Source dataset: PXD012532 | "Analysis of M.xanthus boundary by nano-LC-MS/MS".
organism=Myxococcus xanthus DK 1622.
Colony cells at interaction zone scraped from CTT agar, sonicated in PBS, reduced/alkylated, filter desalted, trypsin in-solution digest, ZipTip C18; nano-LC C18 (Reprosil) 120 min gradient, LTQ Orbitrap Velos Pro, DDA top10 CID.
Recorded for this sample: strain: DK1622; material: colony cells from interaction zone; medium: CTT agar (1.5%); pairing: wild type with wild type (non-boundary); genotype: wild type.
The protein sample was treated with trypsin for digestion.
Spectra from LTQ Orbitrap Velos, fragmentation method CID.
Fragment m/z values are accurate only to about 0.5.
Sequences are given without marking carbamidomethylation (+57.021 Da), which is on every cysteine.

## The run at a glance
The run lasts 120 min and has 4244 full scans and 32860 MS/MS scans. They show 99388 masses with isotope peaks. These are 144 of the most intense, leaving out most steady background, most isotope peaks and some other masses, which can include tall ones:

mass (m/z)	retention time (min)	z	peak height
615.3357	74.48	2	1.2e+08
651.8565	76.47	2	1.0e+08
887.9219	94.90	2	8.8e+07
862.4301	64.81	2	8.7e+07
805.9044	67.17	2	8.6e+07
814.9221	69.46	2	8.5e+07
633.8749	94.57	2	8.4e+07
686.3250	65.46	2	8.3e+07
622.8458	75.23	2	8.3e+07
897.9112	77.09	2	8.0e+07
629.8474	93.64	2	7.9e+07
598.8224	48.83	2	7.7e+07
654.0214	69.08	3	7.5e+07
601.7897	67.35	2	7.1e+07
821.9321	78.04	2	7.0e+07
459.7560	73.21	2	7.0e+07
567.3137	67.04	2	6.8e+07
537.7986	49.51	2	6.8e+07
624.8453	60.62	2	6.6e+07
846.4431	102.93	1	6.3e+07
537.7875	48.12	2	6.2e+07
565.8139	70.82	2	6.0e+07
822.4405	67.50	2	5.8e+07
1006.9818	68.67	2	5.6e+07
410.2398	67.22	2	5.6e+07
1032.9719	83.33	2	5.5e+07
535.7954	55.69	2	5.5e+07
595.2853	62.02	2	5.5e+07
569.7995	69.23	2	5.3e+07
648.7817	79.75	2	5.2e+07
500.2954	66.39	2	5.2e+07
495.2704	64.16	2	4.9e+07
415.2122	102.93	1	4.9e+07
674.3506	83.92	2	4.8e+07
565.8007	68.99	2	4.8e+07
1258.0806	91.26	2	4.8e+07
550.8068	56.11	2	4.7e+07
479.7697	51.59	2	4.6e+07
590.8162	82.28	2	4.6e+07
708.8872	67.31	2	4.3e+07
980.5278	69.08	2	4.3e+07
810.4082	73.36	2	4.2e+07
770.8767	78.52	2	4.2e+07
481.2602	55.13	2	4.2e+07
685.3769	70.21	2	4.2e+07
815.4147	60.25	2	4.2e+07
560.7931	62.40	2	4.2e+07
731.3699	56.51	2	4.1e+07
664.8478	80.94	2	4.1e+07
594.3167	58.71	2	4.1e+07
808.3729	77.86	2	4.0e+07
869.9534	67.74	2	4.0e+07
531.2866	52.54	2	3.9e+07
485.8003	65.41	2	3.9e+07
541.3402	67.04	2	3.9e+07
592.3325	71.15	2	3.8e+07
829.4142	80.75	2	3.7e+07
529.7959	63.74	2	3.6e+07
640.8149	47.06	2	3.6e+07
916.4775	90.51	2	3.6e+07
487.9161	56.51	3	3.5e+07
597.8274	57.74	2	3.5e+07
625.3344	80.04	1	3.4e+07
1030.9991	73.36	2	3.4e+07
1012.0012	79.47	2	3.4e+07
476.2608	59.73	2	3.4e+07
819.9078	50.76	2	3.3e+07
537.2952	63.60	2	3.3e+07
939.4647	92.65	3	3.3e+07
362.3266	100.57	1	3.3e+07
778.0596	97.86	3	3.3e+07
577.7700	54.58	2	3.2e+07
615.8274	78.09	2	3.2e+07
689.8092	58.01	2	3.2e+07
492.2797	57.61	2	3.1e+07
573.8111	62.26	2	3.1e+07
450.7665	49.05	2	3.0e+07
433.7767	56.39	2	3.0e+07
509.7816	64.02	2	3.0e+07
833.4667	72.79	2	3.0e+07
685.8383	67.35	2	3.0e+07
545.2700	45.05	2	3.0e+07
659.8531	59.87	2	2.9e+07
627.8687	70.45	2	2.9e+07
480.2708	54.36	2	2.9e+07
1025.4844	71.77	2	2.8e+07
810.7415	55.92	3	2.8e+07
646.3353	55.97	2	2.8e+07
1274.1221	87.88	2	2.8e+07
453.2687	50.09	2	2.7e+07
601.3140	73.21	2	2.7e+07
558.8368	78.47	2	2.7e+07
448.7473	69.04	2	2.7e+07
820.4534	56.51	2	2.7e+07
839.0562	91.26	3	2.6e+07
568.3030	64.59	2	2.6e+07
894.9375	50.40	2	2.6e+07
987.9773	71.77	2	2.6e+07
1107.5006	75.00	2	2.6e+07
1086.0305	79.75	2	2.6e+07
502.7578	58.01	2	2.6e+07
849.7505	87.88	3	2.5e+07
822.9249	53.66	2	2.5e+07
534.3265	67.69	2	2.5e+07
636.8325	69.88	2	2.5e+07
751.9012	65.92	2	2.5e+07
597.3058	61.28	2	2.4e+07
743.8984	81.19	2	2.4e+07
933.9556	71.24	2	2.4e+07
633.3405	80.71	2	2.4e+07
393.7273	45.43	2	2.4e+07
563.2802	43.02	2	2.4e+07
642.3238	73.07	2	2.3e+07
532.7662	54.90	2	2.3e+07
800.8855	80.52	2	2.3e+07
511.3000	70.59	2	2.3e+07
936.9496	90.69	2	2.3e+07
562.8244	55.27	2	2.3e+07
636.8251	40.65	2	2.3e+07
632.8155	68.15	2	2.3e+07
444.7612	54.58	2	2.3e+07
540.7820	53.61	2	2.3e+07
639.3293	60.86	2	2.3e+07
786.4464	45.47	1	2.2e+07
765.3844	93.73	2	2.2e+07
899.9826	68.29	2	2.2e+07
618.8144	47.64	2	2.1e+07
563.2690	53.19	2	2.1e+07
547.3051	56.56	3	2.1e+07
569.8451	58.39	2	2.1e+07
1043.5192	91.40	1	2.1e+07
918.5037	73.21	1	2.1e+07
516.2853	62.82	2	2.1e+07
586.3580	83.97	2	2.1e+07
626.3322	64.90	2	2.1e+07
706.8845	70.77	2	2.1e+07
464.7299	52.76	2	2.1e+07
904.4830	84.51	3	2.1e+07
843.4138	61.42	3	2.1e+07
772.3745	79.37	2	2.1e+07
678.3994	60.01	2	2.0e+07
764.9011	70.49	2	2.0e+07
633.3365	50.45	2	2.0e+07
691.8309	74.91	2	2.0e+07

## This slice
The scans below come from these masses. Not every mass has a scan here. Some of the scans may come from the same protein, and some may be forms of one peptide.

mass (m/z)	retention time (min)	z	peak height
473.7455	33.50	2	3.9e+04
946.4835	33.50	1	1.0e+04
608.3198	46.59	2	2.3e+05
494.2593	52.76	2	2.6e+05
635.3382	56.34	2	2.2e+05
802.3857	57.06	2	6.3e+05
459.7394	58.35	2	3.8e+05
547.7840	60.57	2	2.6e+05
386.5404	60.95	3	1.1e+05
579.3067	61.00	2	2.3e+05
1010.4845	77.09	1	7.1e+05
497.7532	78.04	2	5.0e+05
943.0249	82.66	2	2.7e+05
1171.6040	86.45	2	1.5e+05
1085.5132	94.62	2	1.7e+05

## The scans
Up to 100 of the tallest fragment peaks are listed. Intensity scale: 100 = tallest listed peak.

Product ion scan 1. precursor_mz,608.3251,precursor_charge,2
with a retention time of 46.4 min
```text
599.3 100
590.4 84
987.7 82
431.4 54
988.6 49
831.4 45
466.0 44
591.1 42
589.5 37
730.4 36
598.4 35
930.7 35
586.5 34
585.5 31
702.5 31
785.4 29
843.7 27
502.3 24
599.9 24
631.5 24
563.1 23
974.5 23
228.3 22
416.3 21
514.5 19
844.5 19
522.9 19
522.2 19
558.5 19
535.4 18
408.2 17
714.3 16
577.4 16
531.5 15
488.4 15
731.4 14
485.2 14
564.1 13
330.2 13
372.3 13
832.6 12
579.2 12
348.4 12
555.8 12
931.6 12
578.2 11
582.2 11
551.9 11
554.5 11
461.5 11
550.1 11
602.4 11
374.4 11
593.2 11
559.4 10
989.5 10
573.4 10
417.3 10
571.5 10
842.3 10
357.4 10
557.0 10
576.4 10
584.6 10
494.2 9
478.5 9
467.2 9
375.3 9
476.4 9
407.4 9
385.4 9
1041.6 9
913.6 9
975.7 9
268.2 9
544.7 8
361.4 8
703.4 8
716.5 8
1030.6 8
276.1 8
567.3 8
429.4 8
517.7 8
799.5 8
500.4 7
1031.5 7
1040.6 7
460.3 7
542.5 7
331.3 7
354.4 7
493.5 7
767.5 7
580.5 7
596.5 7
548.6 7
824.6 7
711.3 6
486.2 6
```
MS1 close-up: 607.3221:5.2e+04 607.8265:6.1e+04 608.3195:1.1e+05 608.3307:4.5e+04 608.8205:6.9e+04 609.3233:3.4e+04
Best candidate: ATLVEAEAGAQR
Confidence in the match: 90%
Peaks accounted for: 357.4 (a(4)), 374.4 (y(3)), 385.4 (b(4)), 431.4 (y(4)), 466.0 (y(9)²⁺), 514.5 (b(5)), 585.5 (b(6)), 599.3 (parent-H2O²⁺), 631.5 (y(6)), 702.5 (y(7)), 703.4 (y(7) 13C), 767.5 (b(8)-H2O), 824.6 (b(9)-H2O), 831.4 (y(8)), 832.6 (y(8) 13C), 913.6 (b(10)), 930.7 (y(9)), 931.6 (y(9) 13C), 1041.6 (b(11))

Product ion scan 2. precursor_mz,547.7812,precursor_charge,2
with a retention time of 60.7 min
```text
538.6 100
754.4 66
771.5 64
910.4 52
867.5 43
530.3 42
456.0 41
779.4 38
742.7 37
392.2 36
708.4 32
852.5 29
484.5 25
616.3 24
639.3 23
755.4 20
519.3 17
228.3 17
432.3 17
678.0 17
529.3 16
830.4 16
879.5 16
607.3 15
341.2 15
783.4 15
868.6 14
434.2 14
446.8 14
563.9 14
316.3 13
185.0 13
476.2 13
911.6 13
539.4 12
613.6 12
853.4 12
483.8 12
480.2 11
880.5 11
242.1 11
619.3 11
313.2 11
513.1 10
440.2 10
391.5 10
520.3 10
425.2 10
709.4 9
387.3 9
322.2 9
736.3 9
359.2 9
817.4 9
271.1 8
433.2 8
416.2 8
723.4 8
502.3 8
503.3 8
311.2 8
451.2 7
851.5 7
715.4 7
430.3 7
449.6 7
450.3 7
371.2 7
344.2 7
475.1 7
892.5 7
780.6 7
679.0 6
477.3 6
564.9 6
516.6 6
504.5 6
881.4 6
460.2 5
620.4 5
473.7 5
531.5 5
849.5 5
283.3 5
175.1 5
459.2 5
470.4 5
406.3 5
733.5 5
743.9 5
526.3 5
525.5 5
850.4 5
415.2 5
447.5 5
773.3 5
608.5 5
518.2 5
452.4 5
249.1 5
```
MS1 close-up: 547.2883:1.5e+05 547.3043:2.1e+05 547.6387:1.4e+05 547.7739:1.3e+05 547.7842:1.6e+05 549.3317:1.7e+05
Best candidate: AGVIDTSEFR
Confidence in the match: 98%
Peaks accounted for: 175.1 (y(1)), 228.3 (b(3)), 313.2 (a(4)), 322.2 (y(2)), 341.2 (b(4)), 434.2 (y(3)-NH3 or y(7)²⁺), 451.2 (y(3)), 483.8 (y(8)²⁺), 639.3 (y(5)), 736.3 (y(6)-H2O), 754.4 (y(6)), 773.3 (b(8)), 849.5 (y(7)-H2O), 867.5 (y(7)), 868.6 (y(7) 13C)

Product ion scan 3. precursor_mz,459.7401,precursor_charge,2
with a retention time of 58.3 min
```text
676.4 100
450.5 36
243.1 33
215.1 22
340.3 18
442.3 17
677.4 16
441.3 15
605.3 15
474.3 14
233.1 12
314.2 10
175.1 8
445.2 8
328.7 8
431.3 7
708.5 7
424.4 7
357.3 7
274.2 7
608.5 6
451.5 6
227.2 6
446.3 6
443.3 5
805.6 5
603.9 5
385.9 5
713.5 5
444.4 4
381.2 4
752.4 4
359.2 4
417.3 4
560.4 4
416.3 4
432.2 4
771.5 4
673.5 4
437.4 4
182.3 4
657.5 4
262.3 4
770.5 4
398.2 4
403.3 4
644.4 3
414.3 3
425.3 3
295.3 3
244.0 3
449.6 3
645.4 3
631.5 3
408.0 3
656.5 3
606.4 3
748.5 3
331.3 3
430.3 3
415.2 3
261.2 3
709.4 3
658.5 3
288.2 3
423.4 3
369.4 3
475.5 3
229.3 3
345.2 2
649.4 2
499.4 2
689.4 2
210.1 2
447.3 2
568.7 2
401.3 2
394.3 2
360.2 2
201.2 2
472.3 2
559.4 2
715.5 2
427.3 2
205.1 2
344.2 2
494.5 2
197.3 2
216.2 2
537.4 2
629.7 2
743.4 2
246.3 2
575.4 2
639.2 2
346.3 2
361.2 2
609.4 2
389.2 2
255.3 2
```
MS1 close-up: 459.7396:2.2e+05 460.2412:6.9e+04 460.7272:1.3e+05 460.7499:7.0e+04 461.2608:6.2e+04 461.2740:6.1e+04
Best candidate: LEAMDALR
Confidence in the match: 99%
Peaks accounted for: 175.1 (y(1)), 215.1 (a(2)), 243.1 (b(2)), 288.2 (y(2)), 314.2 (b(3)), 359.2 (y(3)), 445.2 (b(4)), 450.5 (parent-H2O²⁺), 474.3 (y(4)), 475.5 (y(4) 13C), 605.3 (y(5)), 606.4 (y(5) 13C), 676.4 (y(6)), 677.4 (y(6) 13C)

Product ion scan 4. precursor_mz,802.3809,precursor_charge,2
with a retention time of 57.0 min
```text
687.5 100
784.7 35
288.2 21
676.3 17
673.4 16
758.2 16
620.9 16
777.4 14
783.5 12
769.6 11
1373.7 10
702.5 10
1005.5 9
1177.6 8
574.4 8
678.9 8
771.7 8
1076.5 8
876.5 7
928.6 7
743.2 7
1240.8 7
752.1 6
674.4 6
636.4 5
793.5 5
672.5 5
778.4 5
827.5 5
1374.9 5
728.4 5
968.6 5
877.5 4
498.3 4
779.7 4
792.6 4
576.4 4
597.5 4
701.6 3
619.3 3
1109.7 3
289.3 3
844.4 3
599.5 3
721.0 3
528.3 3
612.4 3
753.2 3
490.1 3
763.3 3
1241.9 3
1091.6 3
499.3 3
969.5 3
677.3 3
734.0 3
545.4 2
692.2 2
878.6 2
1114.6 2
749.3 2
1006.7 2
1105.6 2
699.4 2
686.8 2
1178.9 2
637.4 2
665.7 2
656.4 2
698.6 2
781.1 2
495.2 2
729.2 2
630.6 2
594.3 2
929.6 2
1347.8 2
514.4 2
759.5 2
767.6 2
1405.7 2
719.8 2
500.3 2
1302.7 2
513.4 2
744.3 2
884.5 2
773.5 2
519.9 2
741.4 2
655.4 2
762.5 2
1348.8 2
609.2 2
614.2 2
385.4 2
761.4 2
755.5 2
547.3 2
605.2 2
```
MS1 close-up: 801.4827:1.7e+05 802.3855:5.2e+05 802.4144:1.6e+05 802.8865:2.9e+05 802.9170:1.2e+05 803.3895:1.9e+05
Best candidate: MVPVTAEVTGEDAER
Confidence in the match: 99%
Peaks accounted for: 528.3 (b(5)), 599.5 (b(6)), 619.3 (y(5)), 676.3 (y(6)), 677.3 (y(6) 13C), 687.5 (y(13)²⁺), 728.4 (b(7)), 777.4 (y(7)), 778.4 (y(7) 13C), 827.5 (b(8)), 876.5 (y(8)), 877.5 (y(8) 13C), 928.6 (b(9)), 929.6 (b(9) 13C), 1005.5 (y(9)), 1006.7 (y(9) 13C), 1076.5 (y(10)), 1114.6 (b(11)), 1177.6 (y(11)), 1373.7 (y(13))

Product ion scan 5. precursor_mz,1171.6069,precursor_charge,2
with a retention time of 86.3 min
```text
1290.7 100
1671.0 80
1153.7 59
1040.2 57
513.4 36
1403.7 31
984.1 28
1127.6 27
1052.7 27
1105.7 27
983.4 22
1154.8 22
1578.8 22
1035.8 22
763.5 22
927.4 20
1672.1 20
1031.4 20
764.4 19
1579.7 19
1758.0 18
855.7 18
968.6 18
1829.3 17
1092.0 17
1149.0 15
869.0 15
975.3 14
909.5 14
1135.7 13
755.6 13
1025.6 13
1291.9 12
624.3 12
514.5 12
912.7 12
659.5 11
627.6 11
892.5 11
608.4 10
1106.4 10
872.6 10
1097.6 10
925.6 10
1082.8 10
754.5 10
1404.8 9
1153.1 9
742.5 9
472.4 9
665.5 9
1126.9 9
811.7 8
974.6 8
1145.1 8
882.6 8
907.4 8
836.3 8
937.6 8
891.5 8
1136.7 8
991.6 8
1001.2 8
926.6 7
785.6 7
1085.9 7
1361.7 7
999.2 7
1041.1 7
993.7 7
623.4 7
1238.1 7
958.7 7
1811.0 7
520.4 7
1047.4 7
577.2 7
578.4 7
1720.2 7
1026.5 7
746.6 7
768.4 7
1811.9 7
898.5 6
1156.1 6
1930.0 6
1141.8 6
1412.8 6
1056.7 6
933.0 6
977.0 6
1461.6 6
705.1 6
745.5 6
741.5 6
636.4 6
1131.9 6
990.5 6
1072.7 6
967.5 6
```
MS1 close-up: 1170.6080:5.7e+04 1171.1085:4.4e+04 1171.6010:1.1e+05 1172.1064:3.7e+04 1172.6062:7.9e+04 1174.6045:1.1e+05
Best candidate: TAVNQASPGLLPAEQLETFEAR
Confidence in the match: 90%
Peaks accounted for: 623.4 (y(5)), 741.5 (a(8)), 993.7 (y(8)), 1052.7 (b(11)), 1105.7 (y(9)-NH3), 1290.7 (y(11)), 1291.9 (y(11) 13C), 1403.7 (y(12)), 1404.8 (y(12) 13C), 1671.0 (y(15)), 1672.1 (y(15) 13C), 1758.0 (y(16)), 1811.0 (y(17)-H2O), 1811.9 (y(17)-H2O 13C)

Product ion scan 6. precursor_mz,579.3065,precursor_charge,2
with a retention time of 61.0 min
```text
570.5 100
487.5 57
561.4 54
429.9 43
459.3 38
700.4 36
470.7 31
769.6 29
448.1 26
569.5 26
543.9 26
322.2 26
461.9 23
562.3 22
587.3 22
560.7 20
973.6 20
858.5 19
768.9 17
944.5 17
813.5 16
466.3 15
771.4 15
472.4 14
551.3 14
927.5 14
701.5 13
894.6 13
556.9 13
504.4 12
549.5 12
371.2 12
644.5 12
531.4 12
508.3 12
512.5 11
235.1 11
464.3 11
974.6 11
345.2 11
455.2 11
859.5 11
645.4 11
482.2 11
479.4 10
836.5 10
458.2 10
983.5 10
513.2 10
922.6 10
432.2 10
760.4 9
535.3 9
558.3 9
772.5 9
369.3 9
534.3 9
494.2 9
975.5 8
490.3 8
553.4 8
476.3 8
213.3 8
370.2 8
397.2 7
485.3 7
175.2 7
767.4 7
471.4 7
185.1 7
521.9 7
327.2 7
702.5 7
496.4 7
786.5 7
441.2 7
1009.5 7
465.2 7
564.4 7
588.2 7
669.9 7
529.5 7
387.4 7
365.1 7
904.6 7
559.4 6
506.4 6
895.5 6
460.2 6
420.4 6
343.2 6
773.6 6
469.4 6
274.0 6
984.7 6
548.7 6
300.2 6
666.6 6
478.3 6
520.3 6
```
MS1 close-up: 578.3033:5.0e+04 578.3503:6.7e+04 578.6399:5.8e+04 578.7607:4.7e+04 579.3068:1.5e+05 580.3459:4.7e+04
Best candidate: ALDSALQHFR
Confidence in the match: 99%
Peaks accounted for: 175.2 (y(1)), 185.1 (b(2)), 300.2 (b(3)), 322.2 (y(2)), 369.3 (b(4)-H2O), 429.9 (y(7)²⁺), 458.2 (b(5)), 459.3 (y(3)), 460.2 (y(3) 13C), 487.5 (y(8)²⁺), 543.9 (y(9)²⁺), 553.4 (b(6)-H2O), 570.5 (parent-H2O²⁺), 587.3 (y(4)), 588.2 (y(4) 13C), 700.4 (y(5)), 701.5 (y(5) 13C), 771.4 (y(6)), 772.5 (y(6) 13C), 836.5 (b(8)), 858.5 (y(7)), 859.5 (y(7) 13C), 973.6 (y(8)), 974.6 (y(8) 13C), 983.5 (b(9)), 984.7 (b(9) 13C)

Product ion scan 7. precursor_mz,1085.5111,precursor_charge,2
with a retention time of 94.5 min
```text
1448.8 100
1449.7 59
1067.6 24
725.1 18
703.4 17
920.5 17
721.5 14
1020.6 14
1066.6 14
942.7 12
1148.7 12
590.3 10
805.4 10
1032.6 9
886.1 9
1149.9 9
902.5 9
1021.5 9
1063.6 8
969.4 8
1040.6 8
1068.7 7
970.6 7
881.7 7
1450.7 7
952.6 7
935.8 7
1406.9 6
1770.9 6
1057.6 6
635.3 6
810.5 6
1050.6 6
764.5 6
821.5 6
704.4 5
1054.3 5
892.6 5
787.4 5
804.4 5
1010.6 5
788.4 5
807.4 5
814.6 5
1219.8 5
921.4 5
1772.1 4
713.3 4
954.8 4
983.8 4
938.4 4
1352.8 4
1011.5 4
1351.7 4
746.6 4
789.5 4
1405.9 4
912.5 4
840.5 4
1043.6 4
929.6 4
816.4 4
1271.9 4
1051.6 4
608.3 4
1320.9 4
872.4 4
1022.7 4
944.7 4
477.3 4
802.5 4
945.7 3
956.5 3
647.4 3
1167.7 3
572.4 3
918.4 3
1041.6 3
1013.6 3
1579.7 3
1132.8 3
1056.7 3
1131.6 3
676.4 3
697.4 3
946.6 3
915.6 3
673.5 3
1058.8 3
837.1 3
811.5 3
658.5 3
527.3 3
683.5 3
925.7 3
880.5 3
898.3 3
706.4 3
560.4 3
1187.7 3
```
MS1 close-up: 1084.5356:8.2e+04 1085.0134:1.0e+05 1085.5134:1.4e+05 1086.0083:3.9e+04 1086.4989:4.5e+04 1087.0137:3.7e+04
Best candidate: FDLLTMPPSFPYGGMENPR picked at isotope +1
Confidence in the match: 99%
Peaks accounted for: 572.4 (b(5)-H2O), 590.3 (b(5)), 676.4 (y(12)²⁺), 703.4 (y(6)), 704.4 (y(6) 13C), 721.5 (b(6)), 725.1 (y(13)²⁺), 915.6 (b(8)), 1020.6 (y(9)), 1021.5 (y(9) 13C), 1131.6 (b(10)-H2O), 1167.7 (y(10)), 1351.7 (y(12)), 1352.8 (y(12) 13C), 1448.8 (y(13)), 1449.7 (y(13) 13C), 1579.7 (y(14))

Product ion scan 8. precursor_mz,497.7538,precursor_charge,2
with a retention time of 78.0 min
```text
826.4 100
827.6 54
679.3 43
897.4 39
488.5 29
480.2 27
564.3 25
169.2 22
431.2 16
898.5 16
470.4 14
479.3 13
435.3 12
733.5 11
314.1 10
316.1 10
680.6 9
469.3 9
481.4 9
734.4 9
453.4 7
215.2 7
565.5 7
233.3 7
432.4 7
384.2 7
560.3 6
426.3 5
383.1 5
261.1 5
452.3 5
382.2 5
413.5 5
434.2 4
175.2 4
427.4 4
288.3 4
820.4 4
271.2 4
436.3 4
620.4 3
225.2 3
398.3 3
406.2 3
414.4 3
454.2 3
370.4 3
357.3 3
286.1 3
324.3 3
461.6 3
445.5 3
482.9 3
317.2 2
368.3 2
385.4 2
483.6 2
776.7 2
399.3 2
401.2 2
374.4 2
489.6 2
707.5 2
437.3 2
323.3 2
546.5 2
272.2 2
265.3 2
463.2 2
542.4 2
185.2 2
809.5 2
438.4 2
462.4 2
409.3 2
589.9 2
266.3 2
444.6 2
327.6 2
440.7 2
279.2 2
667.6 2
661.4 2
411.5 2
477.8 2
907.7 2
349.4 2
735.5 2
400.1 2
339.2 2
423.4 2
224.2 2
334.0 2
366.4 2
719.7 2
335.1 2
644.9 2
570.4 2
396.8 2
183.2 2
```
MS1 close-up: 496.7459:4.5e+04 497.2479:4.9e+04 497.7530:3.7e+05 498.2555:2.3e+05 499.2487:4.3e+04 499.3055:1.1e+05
Best candidate: PAFDEFLR
Confidence in the match: 99%
Peaks accounted for: 169.2 (b(2)), 175.2 (y(1)), 316.1 (b(3)), 431.2 (b(4)), 432.4 (b(4) 13C), 435.3 (y(3)), 436.3 (y(3) 13C), 560.3 (b(5)), 564.3 (y(4)), 565.5 (y(4) 13C), 679.3 (y(5)), 820.4 (b(7)), 826.4 (y(6)), 827.6 (y(6) 13C), 897.4 (y(7)), 898.5 (y(7) 13C)

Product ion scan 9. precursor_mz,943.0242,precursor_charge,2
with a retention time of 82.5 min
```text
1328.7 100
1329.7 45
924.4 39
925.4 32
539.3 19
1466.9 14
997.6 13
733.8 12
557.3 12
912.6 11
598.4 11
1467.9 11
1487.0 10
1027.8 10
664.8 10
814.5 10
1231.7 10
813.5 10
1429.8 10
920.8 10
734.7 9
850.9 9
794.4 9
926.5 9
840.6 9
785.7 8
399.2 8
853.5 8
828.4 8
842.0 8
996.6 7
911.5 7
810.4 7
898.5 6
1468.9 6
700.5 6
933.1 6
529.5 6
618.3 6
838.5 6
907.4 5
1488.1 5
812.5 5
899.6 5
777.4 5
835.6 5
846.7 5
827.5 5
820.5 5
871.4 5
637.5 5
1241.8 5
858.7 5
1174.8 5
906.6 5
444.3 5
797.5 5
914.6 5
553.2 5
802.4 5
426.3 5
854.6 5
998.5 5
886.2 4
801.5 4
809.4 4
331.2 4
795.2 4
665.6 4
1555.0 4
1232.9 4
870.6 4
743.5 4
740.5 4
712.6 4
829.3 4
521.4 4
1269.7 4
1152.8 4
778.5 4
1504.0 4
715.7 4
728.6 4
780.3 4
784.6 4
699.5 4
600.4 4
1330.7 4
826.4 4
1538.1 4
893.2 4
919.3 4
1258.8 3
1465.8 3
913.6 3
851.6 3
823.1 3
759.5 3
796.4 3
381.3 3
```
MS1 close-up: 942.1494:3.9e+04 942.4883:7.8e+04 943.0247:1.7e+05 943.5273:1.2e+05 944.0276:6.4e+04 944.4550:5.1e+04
Best candidate: AILTGTPGFDVTNPAVLAK
Confidence in the match: 99%
Peaks accounted for: 331.2 (y(3)), 381.3 (b(4)-H2O), 399.2 (b(4)), 529.5 (a(6)), 539.3 (b(6)-H2O), 557.3 (b(6)), 598.4 (y(6)), 664.8 (y(13)²⁺), 712.6 (y(7)), 794.4 (y(16)²⁺), 813.5 (y(8)), 840.6 (b(9)-H2O), 850.9 (y(17)²⁺), 912.6 (y(9)), 913.6 (y(9) 13C), 1027.8 (y(10)), 1231.7 (y(12)), 1232.9 (y(12) 13C), 1269.7 (b(13)-H2O), 1328.7 (y(13)), 1329.7 (y(13) 13C), 1429.8 (y(14)), 1487.0 (y(15)), 1488.1 (y(15) 13C)

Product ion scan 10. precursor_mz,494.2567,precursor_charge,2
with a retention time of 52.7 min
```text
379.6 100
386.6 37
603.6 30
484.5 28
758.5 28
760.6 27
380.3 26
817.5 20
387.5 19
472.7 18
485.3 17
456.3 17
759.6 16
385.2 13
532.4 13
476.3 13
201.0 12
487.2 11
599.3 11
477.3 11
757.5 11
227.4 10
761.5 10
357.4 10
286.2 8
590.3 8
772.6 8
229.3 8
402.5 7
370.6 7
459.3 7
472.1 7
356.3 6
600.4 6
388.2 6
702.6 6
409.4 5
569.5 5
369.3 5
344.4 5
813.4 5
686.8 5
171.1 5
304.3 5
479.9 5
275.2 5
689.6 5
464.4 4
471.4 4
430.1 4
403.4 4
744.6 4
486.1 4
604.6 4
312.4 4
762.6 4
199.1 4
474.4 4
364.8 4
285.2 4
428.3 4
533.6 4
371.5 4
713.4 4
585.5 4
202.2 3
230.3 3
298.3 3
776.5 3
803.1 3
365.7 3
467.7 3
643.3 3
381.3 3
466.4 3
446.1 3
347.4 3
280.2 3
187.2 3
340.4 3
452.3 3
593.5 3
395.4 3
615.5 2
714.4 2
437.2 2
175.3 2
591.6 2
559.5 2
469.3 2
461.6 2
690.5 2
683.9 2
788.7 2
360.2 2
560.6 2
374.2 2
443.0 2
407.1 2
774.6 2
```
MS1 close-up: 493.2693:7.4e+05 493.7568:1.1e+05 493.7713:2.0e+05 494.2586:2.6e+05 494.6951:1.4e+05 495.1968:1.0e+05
Best candidate: GIDVAEVER
Confidence in the match: 90%
Peaks accounted for: 171.1 (b(2)), 175.3 (y(1)), 304.3 (y(2)), 385.2 (b(4)), 456.3 (b(5)), 532.4 (y(4)), 533.6 (y(4) 13C), 603.6 (y(5)), 604.6 (y(5) 13C), 813.4 (b(8)), 817.5 (y(7))

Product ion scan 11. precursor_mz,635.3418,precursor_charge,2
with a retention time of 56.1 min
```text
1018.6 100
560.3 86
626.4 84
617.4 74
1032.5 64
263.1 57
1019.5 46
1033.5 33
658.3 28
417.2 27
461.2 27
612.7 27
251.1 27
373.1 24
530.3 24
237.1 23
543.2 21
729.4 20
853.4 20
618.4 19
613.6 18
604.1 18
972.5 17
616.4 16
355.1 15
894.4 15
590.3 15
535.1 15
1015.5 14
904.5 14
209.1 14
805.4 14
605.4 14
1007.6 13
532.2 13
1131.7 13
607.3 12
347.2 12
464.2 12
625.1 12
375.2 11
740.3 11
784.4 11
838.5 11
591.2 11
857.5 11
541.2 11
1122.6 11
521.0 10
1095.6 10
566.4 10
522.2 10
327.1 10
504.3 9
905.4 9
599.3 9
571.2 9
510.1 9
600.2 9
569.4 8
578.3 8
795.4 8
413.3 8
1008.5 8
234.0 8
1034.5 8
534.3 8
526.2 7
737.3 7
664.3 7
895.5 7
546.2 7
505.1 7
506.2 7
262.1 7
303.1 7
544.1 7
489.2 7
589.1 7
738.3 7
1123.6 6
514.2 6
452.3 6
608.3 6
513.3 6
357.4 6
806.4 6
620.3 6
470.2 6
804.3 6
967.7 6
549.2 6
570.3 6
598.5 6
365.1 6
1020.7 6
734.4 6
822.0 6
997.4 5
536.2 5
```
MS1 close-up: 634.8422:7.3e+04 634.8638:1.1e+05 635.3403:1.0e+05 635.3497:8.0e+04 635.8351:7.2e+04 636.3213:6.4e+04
Best candidate: ALLDQAQLNQR
Confidence in the match: 90%
Other candidates: HVQVAEMVIDK picked at isotope +1 (prob. 5%)
Peaks accounted for (top candidate): 303.1 (y(2)), 413.3 (b(4)), 417.2 (y(3)), 530.3 (y(4)), 541.2 (b(5)), 543.2 (y(9)²⁺), 626.4 (parent-H2O²⁺), 658.3 (y(5)), 729.4 (y(6)), 740.3 (b(7)), 853.4 (b(8)), 857.5 (y(7)), 967.7 (b(9)), 972.5 (y(8)), 1095.6 (b(10))

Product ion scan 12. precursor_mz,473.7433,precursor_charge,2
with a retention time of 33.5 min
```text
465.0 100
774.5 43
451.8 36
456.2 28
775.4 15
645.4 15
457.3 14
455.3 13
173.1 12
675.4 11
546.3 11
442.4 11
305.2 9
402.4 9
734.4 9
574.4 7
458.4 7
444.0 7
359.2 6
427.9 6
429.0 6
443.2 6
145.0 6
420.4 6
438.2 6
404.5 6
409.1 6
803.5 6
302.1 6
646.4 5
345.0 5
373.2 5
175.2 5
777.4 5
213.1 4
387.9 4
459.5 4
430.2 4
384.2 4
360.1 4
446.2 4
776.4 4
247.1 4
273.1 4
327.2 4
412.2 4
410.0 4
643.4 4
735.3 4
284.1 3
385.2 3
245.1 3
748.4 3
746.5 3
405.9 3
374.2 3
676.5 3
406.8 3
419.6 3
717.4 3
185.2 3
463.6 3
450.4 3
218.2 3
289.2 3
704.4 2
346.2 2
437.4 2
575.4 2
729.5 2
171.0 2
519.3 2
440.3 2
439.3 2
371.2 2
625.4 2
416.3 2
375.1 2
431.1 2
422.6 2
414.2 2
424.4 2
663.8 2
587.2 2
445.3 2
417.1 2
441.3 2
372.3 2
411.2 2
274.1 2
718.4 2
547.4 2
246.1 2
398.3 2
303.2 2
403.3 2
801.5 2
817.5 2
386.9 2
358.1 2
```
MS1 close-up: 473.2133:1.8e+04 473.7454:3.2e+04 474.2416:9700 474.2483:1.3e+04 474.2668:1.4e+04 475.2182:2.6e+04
Best candidate: TAEADVAAAK
Confidence in the match: 99%
Peaks accounted for: 173.1 (b(2)), 218.2 (y(2)), 284.1 (b(3)-H2O), 289.2 (y(3)), 302.1 (b(3)), 373.2 (b(4)), 442.4 (y(5)-NH3), 465.0 (parent-H2O²⁺), 574.4 (y(6)), 575.4 (y(6) 13C), 645.4 (y(7)), 646.4 (y(7) 13C), 729.5 (b(8)), 774.5 (y(8)), 775.4 (y(8) 13C)

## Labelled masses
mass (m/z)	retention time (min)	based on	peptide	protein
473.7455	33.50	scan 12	TAEADVAAAK	Efflux transporter, RND family, MFP subunit (Q1D5I9)
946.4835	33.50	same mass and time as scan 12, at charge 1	TAEADVAAAK	Efflux transporter, RND family, MFP subunit (Q1D5I9)
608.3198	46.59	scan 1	ATLVEAEAGAQR	Efflux transporter, RND family, MFP subunit (Q1D5I9)
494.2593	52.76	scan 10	GIDVAEVER	cysS
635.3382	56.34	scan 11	ALLDQAQLNQR	Efflux transporter, RND family, MFP subunit (Q1D5I9)
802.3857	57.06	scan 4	MVPVTAEVTGEDAER	Efflux transporter, RND family, MFP subunit (Q1D5I9)
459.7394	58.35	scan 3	LEAMDALR	Aminopeptidase N (Q1D232)
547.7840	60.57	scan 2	AGVIDTSEFR	efp
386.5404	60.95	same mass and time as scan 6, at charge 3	ALDSALQHFR	Aminopeptidase N (Q1D232)
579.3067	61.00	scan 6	ALDSALQHFR	Aminopeptidase N (Q1D232)
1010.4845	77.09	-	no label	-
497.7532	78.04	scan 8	PAFDEFLR	Aminopeptidase N (Q1D232)
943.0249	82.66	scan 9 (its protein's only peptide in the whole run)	AILTGTPGFDVTNPAVLAK	Epoxide hydrolase (Q1DBS7) (rests on one peptide)
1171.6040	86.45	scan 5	TAVNQASPGLLPAEQLETFEAR	Efflux transporter, RND family, MFP subunit (Q1D5I9)
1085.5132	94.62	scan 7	FDLLTMPPSFPYGGMENPR picked at isotope +1	Aminopeptidase N (Q1D232)

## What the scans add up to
- Scans 1, 4, 5, 11 and 12: 5 peptides of Efflux transporter, RND family, MFP subunit (MXAN_3904, Q1D5I9). These scans cover residues 122-133, 135-156, 159-179 and 266-280 of its 395 residues.
- Scans 3, 6, 7 and 8: 4 peptides of Aminopeptidase N (MXAN_5137, Q1D232). These scans cover residues 246-264, 338-347, 390-397 and 451-458 of its 584 residues.